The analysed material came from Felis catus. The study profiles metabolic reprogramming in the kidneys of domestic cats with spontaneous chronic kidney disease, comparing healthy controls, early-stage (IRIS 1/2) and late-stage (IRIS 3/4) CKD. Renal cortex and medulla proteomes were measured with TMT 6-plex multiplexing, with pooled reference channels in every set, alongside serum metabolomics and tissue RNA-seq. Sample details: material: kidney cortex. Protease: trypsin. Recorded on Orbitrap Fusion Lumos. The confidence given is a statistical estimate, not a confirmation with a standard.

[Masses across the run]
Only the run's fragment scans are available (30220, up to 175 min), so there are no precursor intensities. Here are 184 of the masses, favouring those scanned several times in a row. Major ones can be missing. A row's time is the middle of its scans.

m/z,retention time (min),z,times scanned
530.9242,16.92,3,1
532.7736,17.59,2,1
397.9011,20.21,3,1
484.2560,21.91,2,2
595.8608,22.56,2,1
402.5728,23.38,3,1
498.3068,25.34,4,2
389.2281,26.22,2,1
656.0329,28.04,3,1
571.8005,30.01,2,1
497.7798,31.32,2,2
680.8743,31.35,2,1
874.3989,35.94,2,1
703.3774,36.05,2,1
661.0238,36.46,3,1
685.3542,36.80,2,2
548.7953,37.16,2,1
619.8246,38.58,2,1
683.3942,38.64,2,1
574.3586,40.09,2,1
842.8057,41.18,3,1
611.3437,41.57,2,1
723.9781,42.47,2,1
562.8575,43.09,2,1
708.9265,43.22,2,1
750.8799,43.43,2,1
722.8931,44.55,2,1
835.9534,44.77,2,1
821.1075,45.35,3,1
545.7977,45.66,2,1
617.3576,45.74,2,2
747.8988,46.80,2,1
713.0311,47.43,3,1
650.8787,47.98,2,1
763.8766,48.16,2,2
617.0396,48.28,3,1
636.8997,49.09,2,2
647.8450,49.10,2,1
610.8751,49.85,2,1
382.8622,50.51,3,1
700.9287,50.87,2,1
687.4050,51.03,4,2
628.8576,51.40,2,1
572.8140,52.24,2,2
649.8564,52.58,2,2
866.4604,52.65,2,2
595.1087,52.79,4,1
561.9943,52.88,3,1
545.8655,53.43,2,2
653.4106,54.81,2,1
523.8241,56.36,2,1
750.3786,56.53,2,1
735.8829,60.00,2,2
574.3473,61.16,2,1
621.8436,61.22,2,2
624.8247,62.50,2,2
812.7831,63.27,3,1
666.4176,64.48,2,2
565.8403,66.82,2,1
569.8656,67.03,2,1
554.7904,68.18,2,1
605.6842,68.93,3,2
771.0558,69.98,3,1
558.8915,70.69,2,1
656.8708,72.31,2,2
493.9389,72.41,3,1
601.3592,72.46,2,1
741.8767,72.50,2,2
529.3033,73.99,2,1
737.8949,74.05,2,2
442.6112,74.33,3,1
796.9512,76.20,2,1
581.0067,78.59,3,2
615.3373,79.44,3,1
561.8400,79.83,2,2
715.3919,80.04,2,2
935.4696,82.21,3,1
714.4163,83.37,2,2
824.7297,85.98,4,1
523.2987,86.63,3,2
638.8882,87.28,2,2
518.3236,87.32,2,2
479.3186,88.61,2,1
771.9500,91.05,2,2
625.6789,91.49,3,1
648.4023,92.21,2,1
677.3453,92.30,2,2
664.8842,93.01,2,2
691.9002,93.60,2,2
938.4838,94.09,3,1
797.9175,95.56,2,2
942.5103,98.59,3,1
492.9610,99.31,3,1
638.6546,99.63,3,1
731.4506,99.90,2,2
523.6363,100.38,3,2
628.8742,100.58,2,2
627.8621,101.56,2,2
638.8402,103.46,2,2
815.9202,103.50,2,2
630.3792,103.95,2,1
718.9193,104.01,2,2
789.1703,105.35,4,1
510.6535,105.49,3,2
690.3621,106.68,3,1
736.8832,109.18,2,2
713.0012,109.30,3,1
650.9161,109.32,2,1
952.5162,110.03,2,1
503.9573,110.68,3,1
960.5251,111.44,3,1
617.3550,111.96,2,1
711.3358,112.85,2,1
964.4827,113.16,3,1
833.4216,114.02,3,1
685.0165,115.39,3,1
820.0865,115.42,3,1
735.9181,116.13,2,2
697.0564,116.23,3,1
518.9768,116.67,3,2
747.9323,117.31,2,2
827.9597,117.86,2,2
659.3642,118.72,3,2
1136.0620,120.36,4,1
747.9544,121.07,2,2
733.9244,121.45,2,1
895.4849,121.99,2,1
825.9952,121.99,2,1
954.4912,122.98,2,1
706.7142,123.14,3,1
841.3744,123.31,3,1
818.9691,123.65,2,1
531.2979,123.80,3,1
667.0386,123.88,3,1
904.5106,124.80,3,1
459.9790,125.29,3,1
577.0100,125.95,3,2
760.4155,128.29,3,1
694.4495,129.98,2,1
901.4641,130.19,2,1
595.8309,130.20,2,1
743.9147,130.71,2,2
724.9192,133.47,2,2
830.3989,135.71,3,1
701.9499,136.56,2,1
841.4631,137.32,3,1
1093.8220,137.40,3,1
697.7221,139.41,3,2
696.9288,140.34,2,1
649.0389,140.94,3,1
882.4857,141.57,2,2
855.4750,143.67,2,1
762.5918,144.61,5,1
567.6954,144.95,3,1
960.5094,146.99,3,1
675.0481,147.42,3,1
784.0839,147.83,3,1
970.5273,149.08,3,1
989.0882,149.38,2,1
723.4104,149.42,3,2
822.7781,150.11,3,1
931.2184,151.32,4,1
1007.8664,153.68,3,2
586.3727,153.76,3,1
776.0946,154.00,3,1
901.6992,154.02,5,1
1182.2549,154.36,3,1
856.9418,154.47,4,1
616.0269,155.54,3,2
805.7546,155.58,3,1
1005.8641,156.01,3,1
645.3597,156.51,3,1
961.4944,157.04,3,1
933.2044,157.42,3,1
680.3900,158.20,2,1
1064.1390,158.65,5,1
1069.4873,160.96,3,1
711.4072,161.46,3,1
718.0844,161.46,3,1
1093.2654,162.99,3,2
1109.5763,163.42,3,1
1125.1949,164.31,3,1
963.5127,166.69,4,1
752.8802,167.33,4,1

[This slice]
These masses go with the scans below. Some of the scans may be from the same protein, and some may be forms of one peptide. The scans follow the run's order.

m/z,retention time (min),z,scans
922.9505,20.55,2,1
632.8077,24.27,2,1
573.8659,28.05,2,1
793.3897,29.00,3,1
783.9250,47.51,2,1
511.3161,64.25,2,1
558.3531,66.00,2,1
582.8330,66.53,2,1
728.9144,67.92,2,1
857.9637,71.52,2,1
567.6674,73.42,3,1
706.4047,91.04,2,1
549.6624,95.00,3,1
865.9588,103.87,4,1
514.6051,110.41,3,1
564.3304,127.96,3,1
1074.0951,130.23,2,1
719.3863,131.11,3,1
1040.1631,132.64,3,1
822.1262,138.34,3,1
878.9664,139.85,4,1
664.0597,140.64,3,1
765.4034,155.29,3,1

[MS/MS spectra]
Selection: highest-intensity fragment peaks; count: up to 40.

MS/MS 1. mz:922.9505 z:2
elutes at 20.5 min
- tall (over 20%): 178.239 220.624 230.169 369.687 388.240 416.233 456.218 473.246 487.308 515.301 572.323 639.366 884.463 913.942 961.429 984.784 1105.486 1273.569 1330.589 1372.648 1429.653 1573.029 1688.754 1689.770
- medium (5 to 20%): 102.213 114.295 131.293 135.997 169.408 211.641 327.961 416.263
Putative peptide: [TMT6plex]-GEVGPAGSP[Oxidation]GSSGSP[Oxidation]GQR, probability 35% or none of these, probability 65%
From: Collagen type III alpha 1 chain (COL3A1, A0ABI7YMF6), if the peptide is right
Fragment ions:
230.169  tag ion
388.240  a(2)
416.233  b(2)
456.218  y(4)-NH3
473.246  y(4)
487.308  a(3)
515.301  b(3)
572.323  b(4)
884.463  b(8)
913.942  parent-H2O++
961.429  y(10)
1105.486  y(12)
1273.569  y(14)
1330.589  y(15)
1372.648  b(14)
1429.653  y(16)

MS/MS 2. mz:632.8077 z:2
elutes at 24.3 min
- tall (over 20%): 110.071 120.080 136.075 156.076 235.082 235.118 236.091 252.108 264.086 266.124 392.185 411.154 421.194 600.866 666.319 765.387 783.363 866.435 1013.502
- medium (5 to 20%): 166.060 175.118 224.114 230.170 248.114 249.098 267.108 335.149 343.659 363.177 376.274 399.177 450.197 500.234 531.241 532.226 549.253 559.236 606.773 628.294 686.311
Putative peptide: NHFTVAQYER, probability 99%
From: Sulfotransferase (LOC101086557, A0ABI7X3L8)
Fragment ions:
110.071  imm. H
120.080  imm. F
136.075  imm. Y
175.118  y(1)
224.114  a(2)
235.082  b(2)-NH3
252.108  b(2)
399.177  b(3)
450.197  y(3)-NH3
666.319  y(5)
765.387  y(6)
866.435  y(7)
1013.502  y(8)

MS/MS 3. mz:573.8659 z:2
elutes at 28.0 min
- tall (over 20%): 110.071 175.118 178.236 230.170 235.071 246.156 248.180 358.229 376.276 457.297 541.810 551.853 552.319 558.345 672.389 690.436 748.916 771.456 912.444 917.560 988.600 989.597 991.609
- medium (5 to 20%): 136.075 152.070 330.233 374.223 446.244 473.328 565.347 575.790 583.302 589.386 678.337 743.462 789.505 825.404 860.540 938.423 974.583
Putative peptide: [TMT6plex]-GAVTNVK[TMT6plex], probability 99%
From: ELAV-like protein (ELAVL1, A0ABI8AG74)
Fragment ions:
230.170  tag ion
330.233  a(2)
358.229  b(2)
376.276  y(1)
457.297  b(3)
558.345  b(4)
565.347  parent-NH3++
589.386  y(3)
672.389  b(5)
690.436  y(4)
743.462  a(6)
771.456  b(6)
789.505  y(5)
860.540  y(6)

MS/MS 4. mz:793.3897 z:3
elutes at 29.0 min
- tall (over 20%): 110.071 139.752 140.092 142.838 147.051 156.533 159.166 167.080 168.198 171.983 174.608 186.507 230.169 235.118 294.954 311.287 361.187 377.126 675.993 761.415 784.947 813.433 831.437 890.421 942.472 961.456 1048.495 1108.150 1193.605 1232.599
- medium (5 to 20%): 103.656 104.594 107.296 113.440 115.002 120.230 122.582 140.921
Putative peptide: [TMT6plex]-ANTNMEASHPHQPVLEMSR, probability 90%
From: LPS responsive beige-like anchor protein (LRBA, A0ABI7YHW0)
Fragment ions:
110.071  imm. H
230.169  tag ion
813.433  y(7)-H2O
831.437  y(7)
890.421  b(6)
942.472  y(8)-NH3
961.456  b(7)
1048.495  b(8)
1193.605  y(10)

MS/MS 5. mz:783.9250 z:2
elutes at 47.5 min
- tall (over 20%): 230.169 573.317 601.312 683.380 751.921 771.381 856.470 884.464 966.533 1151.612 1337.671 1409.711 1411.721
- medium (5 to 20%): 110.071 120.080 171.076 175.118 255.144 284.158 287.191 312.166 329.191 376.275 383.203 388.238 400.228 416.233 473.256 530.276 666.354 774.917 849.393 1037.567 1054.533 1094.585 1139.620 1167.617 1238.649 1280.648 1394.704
Putative peptide: [TMT6plex]-GEGGAP[Oxidation]GLP[Oxidation]GIAGPR, probability 75% or none of these, probability 25%
From: Collagen type III alpha 1 chain (COL3A1, A0ABI7YMF6), if the peptide is right
Fragment ions:
171.076  internal-P[Oxidation]G
175.118  y(1)
230.169  tag ion
255.144  y(2)-NH3
284.158  internal-P[Oxidation]GL
287.191  b(1)
312.166  y(3)-NH3
329.191  y(3)
383.203  y(4)-NH3
388.238  a(2)
400.228  y(4)
416.233  b(2)
473.256  b(3)
530.276  b(4)
573.317  a(5)
601.312  b(5)
666.354  y(7)-NH3
683.380  y(7)
771.381  b(7)
774.917  parent-H2O++
856.470  a(8)
884.464  b(8)
966.533  y(10)
1037.567  y(11)
1054.533  b(10)
1094.585  y(12)
1139.620  a(11)
1151.612  y(13)
1167.617  b(11)
1238.649  b(12)
1280.648  y(14)

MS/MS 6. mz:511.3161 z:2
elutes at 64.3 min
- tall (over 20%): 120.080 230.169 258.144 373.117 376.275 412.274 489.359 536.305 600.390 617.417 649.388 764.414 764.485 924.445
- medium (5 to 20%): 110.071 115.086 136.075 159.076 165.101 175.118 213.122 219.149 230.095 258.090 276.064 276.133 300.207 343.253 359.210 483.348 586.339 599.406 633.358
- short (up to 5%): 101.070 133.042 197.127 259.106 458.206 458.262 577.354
Putative peptide: TGVFQLK[TMT6plex], probability 98%
From: Leucine rich repeat containing 57 (LRRC57, A0ABI7XS16)
Fragment ions:
101.070  imm. Q
120.080  imm. F
159.076  b(2)
230.169  tag ion
258.144  b(3)
276.133  internal-FQ
376.275  y(1)
489.359  y(2)
599.406  y(3)-H2O
600.390  y(3)-NH3
617.417  y(3)
764.485  y(4)

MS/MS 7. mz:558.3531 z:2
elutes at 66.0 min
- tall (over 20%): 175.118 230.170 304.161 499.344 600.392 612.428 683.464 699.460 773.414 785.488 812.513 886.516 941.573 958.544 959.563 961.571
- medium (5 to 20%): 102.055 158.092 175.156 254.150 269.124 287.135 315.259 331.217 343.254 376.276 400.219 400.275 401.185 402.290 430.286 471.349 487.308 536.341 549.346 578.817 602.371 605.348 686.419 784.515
Putative peptide: [TMT6plex]-TVGLVIER, probability 99%
From: 3-hydroxyanthranilate 3,4-dioxygenase (HAAO, A0ABI7XLV2)
Fragment ions:
102.055  imm. E
158.092  y(1)-NH3
175.118  y(1)
230.170  tag ion
287.135  y(2)-NH3
304.161  y(2)
331.217  b(1)
400.219  y(3)-NH3
402.290  a(2)
430.286  b(2)
487.308  b(3)
549.346  parent-H2O++
600.392  b(4)
686.419  y(6)
699.460  b(5)
785.488  y(7)

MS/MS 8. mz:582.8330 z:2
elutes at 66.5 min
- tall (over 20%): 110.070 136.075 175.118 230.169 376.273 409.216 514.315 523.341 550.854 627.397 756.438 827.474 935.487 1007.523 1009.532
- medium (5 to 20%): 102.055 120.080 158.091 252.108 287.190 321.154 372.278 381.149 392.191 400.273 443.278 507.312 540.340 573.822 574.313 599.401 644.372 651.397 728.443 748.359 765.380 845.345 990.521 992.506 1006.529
Putative peptide: [TMT6plex]-GINLEAYR, probability 99%
From: NAD(P)(+)--arginine ADP-ribosyltransferase (ART4, A0ABI7ZUT4)
Fragment ions:
102.055  imm. E
136.075  imm. Y
158.091  y(1)-NH3
175.118  y(1)
230.169  tag ion
287.190  b(1)
321.154  y(2)-NH3
372.278  a(2)
392.191  y(3)-NH3
400.273  b(2)
409.216  y(3)
514.315  b(3)
573.822  parent-H2O++
574.313  parent-NH3++
599.401  a(4)
627.397  b(4)
728.443  a(5)
748.359  y(6)-NH3
756.438  b(5)
765.380  y(6)
827.474  b(6)

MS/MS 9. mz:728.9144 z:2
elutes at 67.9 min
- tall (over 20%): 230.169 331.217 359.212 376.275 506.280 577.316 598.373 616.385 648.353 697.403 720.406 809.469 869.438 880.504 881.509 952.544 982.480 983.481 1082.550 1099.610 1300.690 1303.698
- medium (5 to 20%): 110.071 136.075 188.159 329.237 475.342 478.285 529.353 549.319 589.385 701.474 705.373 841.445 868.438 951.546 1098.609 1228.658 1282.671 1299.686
Putative peptide: [TMT6plex]-EFAAGYNVK[TMT6plex], probability 99%
From: Glutathione peroxidase (GPX4, A0A5Q5AQR1)
Fragment ions:
136.075  imm. Y
230.169  tag ion
331.217  a(1)
359.212  b(1)
376.275  y(1)
475.342  y(2)
478.285  a(2)
506.280  b(2)
549.319  a(3)
577.316  b(3)
589.385  y(3)
648.353  b(4)
705.373  b(5)
809.469  y(5)
868.438  b(6)
880.504  y(6)
951.546  y(7)
982.480  b(7)
1098.609  y(8)

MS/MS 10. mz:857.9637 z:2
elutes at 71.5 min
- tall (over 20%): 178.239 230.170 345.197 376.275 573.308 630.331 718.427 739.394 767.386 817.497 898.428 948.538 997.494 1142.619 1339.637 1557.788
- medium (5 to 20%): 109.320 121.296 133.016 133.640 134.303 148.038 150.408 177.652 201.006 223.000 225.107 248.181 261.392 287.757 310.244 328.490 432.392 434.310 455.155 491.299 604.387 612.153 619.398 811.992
Putative peptide: [TMT6plex]-DIDGHMVNLDK[TMT6plex], probability 99%
From: Glutathione peroxidase (GPX4, A0A5Q5AQR1)
Fragment ions:
230.170  tag ion
345.197  b(1)
376.275  y(1)
491.299  y(2)
573.308  b(3)
604.387  y(3)
630.331  b(4)
718.427  y(4)
739.394  a(5)
767.386  b(5)
817.497  y(5)
898.428  b(6)
948.538  y(6)
997.494  b(7)
1142.619  y(8)
1339.637  b(10)

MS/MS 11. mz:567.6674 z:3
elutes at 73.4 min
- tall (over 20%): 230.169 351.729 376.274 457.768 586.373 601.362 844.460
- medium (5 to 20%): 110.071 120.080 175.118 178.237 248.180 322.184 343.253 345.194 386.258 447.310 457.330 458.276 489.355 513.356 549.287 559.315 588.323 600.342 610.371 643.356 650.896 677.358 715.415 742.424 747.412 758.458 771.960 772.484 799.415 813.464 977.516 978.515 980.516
Putative peptide: TGLEVK[TMT6plex]PFITNPR, probability 99%
From: Aspartoacylase (ASPA, A0ABI7ZW34)
Fragment ions:
120.080  imm. F
175.118  y(1)
230.169  tag ion
586.373  internal-EVK[TMT6plex]
600.342  y(5)
601.362  y(8)++
650.896  y(9)++
715.415  b(11)++
747.412  y(6)
771.960  y(11)++
844.460  y(7)

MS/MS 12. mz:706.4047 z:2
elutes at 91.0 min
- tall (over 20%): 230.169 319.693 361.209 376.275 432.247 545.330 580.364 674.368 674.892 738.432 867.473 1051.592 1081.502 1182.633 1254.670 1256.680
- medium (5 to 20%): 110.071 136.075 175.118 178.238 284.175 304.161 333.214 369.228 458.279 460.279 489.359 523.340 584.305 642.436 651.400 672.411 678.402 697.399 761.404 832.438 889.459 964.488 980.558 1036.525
Putative peptide: [TMT6plex]-MAIESAGFK[TMT6plex], probability 99%
From: Calpain-1 catalytic subunit (IARS1, A0ABI7ZY33)
Fragment ions:
230.169  tag ion
333.214  a(1)
361.209  b(1)
376.275  y(1)
432.247  b(2)
523.340  y(2)
545.330  b(3)
580.364  y(3)
651.400  y(4)
674.368  b(4)
697.399  parent-H2O++
738.432  y(5)
761.404  b(5)
832.438  b(6)
867.473  y(6)
889.459  b(7)
980.558  y(7)
1036.525  b(8)
1051.592  y(8)

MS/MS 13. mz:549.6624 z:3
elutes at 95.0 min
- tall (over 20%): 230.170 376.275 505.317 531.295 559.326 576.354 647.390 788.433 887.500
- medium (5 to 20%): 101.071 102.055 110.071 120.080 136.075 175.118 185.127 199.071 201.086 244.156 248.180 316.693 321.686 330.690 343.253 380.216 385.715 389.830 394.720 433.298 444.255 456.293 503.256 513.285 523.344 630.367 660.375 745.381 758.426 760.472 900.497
Putative peptide: [TMT6plex]-LTDTQVLAAEK[TMT6plex], probability 99%
From: MAGE domain-containing protein (MAGED2, A0ABI7W9T9)
Fragment ions:
101.071  imm. Q
102.055  imm. E
185.127  internal-LA
201.086  internal-AE
230.170  tag ion
244.156  y(2)-H2O++
343.253  b(1)
376.275  y(1)
505.317  y(2)
559.326  b(3)
576.354  y(3)
630.367  y(4)-NH3
647.390  y(4)
660.375  b(4)
760.472  y(5)
788.433  b(5)
887.500  b(6)

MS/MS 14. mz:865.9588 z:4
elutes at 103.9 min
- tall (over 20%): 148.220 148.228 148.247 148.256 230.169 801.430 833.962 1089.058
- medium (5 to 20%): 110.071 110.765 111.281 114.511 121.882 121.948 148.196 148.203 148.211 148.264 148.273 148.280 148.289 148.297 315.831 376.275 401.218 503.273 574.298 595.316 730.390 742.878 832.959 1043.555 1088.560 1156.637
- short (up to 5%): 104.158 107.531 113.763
Putative peptide: [TMT6plex]-TQDGVALEIQPLNSQEGTDNEEK[TMT6plex]EK[TMT6plex] at M+1, probability 90%
From: Calcium-transporting ATPase (ATP2B4, A0ABI7YRU4)
Fragment ions:
230.169  tag ion
376.275  y(1)
503.273  y(9)+++
574.298  b(3)
730.390  b(5)
801.430  b(6)
1043.555  b(8)
1088.560  y(15)++
1089.058  y(15)++ 13C
1156.637  b(9)

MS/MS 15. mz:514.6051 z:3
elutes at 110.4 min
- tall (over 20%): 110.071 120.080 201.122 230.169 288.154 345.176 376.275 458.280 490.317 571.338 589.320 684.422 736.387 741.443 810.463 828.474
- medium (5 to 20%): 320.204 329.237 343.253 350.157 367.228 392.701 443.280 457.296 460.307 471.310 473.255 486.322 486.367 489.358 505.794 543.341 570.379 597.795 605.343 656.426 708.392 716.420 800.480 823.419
Putative peptide: [TMT6plex]-LDMFSNDNK[TMT6plex], probability 99%
From: LPS responsive beige-like anchor protein (LRBA, A0ABI7YHW0)
Fragment ions:
120.080  imm. F
230.169  tag ion
343.253  b(1)
376.275  y(1)
458.280  b(2)
490.317  y(2)
589.320  b(3)
605.343  y(3)
708.392  a(4)
736.387  b(4)
823.419  b(5)

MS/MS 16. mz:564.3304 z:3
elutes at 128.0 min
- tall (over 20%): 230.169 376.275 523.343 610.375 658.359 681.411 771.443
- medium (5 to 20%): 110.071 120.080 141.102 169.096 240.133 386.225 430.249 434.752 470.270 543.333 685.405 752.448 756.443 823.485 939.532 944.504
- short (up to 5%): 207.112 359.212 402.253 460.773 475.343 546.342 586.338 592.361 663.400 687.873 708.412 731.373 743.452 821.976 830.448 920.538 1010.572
Putative peptide: [TMT6plex]-EALDLPAAASFK[TMT6plex], probability 99%
From: Bifunctional purine biosynthesis protein ATIC (ATIC, A0ABI7ZRX7)
Fragment ions:
120.080  imm. F
141.102  internal-PA-CO
169.096  internal-PA
230.169  tag ion
240.133  internal-PAA
359.212  b(1)
376.275  y(1)
402.253  a(2)
430.249  b(2)
460.773  y(7)++
523.343  y(2)
543.333  b(3)
592.361  y(3)-H2O
610.375  y(3)
658.359  b(4)
663.400  y(4)-H2O
681.411  y(4)
743.452  a(5)
752.448  y(5)
771.443  b(5)
823.485  y(6)
920.538  y(7)
939.532  b(7)
1010.572  b(8)

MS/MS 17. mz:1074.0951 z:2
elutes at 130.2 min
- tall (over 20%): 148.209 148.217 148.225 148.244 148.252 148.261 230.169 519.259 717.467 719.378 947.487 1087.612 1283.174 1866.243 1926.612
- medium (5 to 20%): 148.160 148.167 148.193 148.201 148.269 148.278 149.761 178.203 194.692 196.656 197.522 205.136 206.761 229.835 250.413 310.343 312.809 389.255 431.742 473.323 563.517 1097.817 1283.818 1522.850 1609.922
Putative peptide: [TMT6plex]-SSDVTVELPSADLEVK[TMT6plex], probability 90%
From: PDZ domain-containing protein (ALPK3, A0ABI7XKR1)
Fragment ions:
230.169  tag ion
519.259  b(3)
717.467  y(4)
719.378  b(5)
947.487  b(7)
1087.612  y(8)

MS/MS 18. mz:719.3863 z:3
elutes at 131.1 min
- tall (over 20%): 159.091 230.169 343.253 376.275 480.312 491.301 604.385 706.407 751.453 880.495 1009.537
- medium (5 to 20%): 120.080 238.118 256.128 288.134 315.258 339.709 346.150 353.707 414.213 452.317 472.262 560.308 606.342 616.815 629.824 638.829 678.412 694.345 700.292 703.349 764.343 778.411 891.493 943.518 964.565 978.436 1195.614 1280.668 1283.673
Putative peptide: [TMT6plex]-LHPEPGTWEEFLDK[TMT6plex], probability 99%
From: Sulfotransferase (LOC101086557, A0ABI7X3L8)
Fragment ions:
120.080  imm. F
159.091  imm. W
230.169  tag ion
238.118  internal-PGT-H2O
256.128  internal-PGT
288.134  internal-TW
315.258  a(1)
343.253  b(1)
353.707  b(4)++
376.275  y(1)
452.317  a(2)
472.262  b(7)-H2O++
480.312  b(2)
491.301  y(2)
604.385  y(3)
629.824  b(9)-H2O++
638.829  b(9)++
678.412  a(4)
694.345  b(10)-H2O++
700.292  internal-PGTWEE
703.349  b(10)++
706.407  b(4)
751.453  y(4)
880.495  y(5)
943.518  b(7)-H2O
1009.537  y(6)
1195.614  y(7)

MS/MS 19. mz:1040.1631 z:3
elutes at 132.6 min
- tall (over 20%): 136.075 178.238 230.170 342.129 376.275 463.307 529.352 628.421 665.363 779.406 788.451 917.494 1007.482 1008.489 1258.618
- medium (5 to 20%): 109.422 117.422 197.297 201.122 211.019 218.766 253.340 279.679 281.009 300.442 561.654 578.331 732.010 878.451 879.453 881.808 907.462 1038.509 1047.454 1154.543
Putative peptide: [TMT6plex]-VTVVC[Carbamidomethyl]EPEDYVAVC[Carbamidomethyl]TEMQNSDSK[TMT6plex], probability 99%
From: Bifunctional purine biosynthesis protein ATIC (ATIC, A0ABI7ZRX7)
Fragment ions:
136.075  imm. Y
201.122  internal-TV
230.170  tag ion
342.129  internal-PED
376.275  y(1)
463.307  y(2)
529.352  b(3)
578.331  y(3)
628.421  b(4)
665.363  y(4)
779.406  y(5)
788.451  b(5)
907.462  y(6)
917.494  b(6)
1038.509  y(7)
1258.618  b(9)

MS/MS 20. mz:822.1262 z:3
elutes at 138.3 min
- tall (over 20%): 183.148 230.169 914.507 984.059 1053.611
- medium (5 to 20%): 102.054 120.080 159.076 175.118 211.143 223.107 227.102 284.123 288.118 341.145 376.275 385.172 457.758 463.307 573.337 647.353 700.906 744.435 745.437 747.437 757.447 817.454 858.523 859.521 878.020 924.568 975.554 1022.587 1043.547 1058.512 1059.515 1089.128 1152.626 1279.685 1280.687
Putative peptide: TGEPIPDQLLK[TMT6plex]EPPFPLSTR, probability 99%
From: 3-hydroxyanthranilate 3,4-dioxygenase (HAAO, A0ABI7XLV2)
Fragment ions:
102.054  imm. E
120.080  imm. F
159.076  b(2)
175.118  y(1)
183.148  internal-PI-CO
211.143  internal-PI
227.102  internal-EP
230.169  tag ion
284.123  internal-GEP
288.118  b(3)
341.145  internal-PDQ
385.172  b(4)
457.758  y(8)++
573.337  y(5)
700.906  y(10)++
757.447  y(11)++
817.454  y(7)
878.020  y(13)++
914.507  y(8)
924.568  internal-PDQLLK[TMT6plex]
975.554  y(15)-NH3++
984.059  y(15)++
1043.547  y(9)
1089.128  y(17)++

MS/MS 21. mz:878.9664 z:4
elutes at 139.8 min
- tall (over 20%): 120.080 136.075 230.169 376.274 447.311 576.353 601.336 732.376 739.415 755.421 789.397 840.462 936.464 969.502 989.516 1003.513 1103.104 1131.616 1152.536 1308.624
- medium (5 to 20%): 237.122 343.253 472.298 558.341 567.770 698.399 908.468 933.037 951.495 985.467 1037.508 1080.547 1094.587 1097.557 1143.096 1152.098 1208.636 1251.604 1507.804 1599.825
Putative peptide: [TMT6plex]-LEEMGFTDVGPENK[TMT6plex]PLSLQETYEAK[TMT6plex], probability 99%
From: Septin-type G domain-containing protein (SEPTIN10, A0ABI7VX35)
Fragment ions:
120.080  imm. F
136.075  imm. Y
230.169  tag ion
343.253  b(1)
376.274  y(1)
447.311  y(2)
472.298  b(2)
558.341  y(3)-H2O
576.353  y(3)
601.336  b(3)
698.399  internal-PENK[TMT6plex]
732.376  b(4)
739.415  y(4)
789.397  b(5)
840.462  y(5)
908.468  a(6)
933.037  y(12)++
936.464  b(6)
951.495  y(6)-H2O
969.502  y(6)
1003.513  b(14)++
1037.508  b(7)
1094.587  y(15)-NH3++
1097.557  y(7)
1103.104  y(15)++
1131.616  y(16)++
1143.096  b(17)-H2O++
1152.098  b(17)++
1152.536  b(8)
1208.636  b(18)++
1251.604  b(9)
1308.624  b(10)
1507.804  y(11)

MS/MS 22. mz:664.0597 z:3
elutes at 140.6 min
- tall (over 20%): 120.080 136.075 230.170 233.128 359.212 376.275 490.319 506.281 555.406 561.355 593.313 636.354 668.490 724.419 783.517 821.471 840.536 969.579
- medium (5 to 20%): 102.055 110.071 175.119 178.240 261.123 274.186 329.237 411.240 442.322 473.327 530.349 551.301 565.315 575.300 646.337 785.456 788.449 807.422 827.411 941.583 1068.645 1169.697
Putative peptide: [TMT6plex]-VLLLDGEVTPYANK[TMT6plex], probability 99%
From: Calcium-transporting ATPase (ATP2B4, A0ABI7YRU4)
Fragment ions:
102.055  imm. E
136.075  imm. Y
230.170  tag ion
233.128  internal-PY-CO
261.123  internal-PY
329.237  b(1)
376.275  y(1)
411.240  y(5)++
442.322  b(2)
490.319  y(2)
555.406  b(3)
561.355  y(3)
668.490  b(4)
724.419  y(4)
783.517  b(5)
821.471  y(5)
840.536  b(6)
941.583  a(7)
969.579  b(7)
1068.645  b(8)
1169.697  b(9)

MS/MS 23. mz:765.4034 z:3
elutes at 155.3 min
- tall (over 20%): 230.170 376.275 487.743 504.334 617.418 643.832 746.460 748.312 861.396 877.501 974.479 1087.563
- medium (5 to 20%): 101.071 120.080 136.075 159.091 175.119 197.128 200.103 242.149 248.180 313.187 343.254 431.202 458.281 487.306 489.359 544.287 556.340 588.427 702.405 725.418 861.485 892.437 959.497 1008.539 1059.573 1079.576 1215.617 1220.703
Putative peptide: [TMT6plex]-ENC[Carbamidomethyl]DIIIQAMMEIQK[TMT6plex], probability 99%
From: Single-pass membrane protein with coiled-coil domains 3 (SMCO3, A0ABI7ZVH3)
Fragment ions:
101.071  imm. Q
200.103  internal-QA
230.170  tag ion
242.149  internal-IQ
313.187  internal-IQA
376.275  y(1)
487.306  y(2)-NH3
504.334  y(2)
617.418  y(3)
746.460  y(4)
748.312  b(4)
861.396  b(5)
877.501  y(5)
959.497  y(14)-H2O++
974.479  b(6)
1008.539  y(6)
1059.573  a(7)
1079.576  y(7)
1087.563  b(7)
1215.617  b(8)

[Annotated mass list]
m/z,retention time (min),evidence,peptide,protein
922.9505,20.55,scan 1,[TMT6plex]-GEVGPAGSP[Oxidation]GSSGSP[Oxidation]GQR (only a guess),"COL3A1, if the peptide is right"
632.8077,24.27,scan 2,NHFTVAQYER,Sulfotransferase (A0ABI7X3L8)
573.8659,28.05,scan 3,[TMT6plex]-GAVTNVK[TMT6plex],ELAVL1
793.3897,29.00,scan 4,[TMT6plex]-ANTNMEASHPHQPVLEMSR,LRBA
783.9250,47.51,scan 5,[TMT6plex]-GEGGAP[Oxidation]GLP[Oxidation]GIAGPR (uncertain),"COL3A1, if the peptide is right"
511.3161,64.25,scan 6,TGVFQLK[TMT6plex],LRRC57
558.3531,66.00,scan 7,[TMT6plex]-TVGLVIER,HAAO
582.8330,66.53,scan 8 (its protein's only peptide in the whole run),[TMT6plex]-GINLEAYR,ART4 (rests on one peptide)
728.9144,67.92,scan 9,[TMT6plex]-EFAAGYNVK[TMT6plex],GPX4
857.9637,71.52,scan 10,[TMT6plex]-DIDGHMVNLDK[TMT6plex],GPX4
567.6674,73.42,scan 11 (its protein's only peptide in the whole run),TGLEVK[TMT6plex]PFITNPR,ASPA (rests on one peptide)
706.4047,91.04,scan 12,[TMT6plex]-MAIESAGFK[TMT6plex],IARS1
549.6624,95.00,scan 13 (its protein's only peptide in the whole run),[TMT6plex]-LTDTQVLAAEK[TMT6plex],MAGED2 (rests on one peptide)
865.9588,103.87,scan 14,[TMT6plex]-TQDGVALEIQPLNSQEGTDNEEK[TMT6plex]EK[TMT6plex] at M+1,ATP2B4
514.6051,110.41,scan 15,[TMT6plex]-LDMFSNDNK[TMT6plex],LRBA
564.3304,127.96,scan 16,[TMT6plex]-EALDLPAAASFK[TMT6plex],ATIC
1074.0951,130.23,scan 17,[TMT6plex]-SSDVTVELPSADLEVK[TMT6plex],ALPK3
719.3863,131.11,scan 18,[TMT6plex]-LHPEPGTWEEFLDK[TMT6plex],Sulfotransferase (A0ABI7X3L8)
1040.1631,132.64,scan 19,[TMT6plex]-VTVVC[Carbamidomethyl]EPEDYVAVC[Carbamidomethyl]TEMQNSDSK[TMT6plex],ATIC
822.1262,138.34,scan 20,TGEPIPDQLLK[TMT6plex]EPPFPLSTR,HAAO
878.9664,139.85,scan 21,[TMT6plex]-LEEMGFTDVGPENK[TMT6plex]PLSLQETYEAK[TMT6plex],SEPTIN10
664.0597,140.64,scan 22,[TMT6plex]-VLLLDGEVTPYANK[TMT6plex],ATP2B4
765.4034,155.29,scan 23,[TMT6plex]-ENC[Carbamidomethyl]DIIIQAMMEIQK[TMT6plex],SMCO3

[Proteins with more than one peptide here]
- Scans 2 and 18: 2 peptides of Sulfotransferase (LOC101086557, A0ABI7X3L8). These scans cover residues 148-161 and 266-275 of its 295 residues.
- Scans 4 and 15: 2 peptides of LPS responsive beige-like anchor protein (LRBA, A0ABI7YHW0). These scans cover residues 1141-1149 and 1258-1276 of its 2871 residues.
- Scans 7 and 20: 2 peptides of 3-hydroxyanthranilate 3,4-dioxygenase (HAAO, A0ABI7XLV2). These scans cover residues 99-106 and 156-175 of its 261 residues.
- Scans 9 and 10: 2 peptides of Glutathione peroxidase (GPX4, A0A5Q5AQR1). These scans cover residues 6-16 and 76-84 of its 152 residues.
- Scans 14 and 22: 2 peptides of Calcium-transporting ATPase (ATP2B4, A0ABI7YRU4). These scans cover residues 315-339 and 1166-1179 of its 1207 residues.
- Scans 16 and 19: 2 peptides of Bifunctional purine biosynthesis protein ATIC (ATIC, A0ABI7ZRX7). These scans cover residues 142-164 and 255-266 of its 592 residues.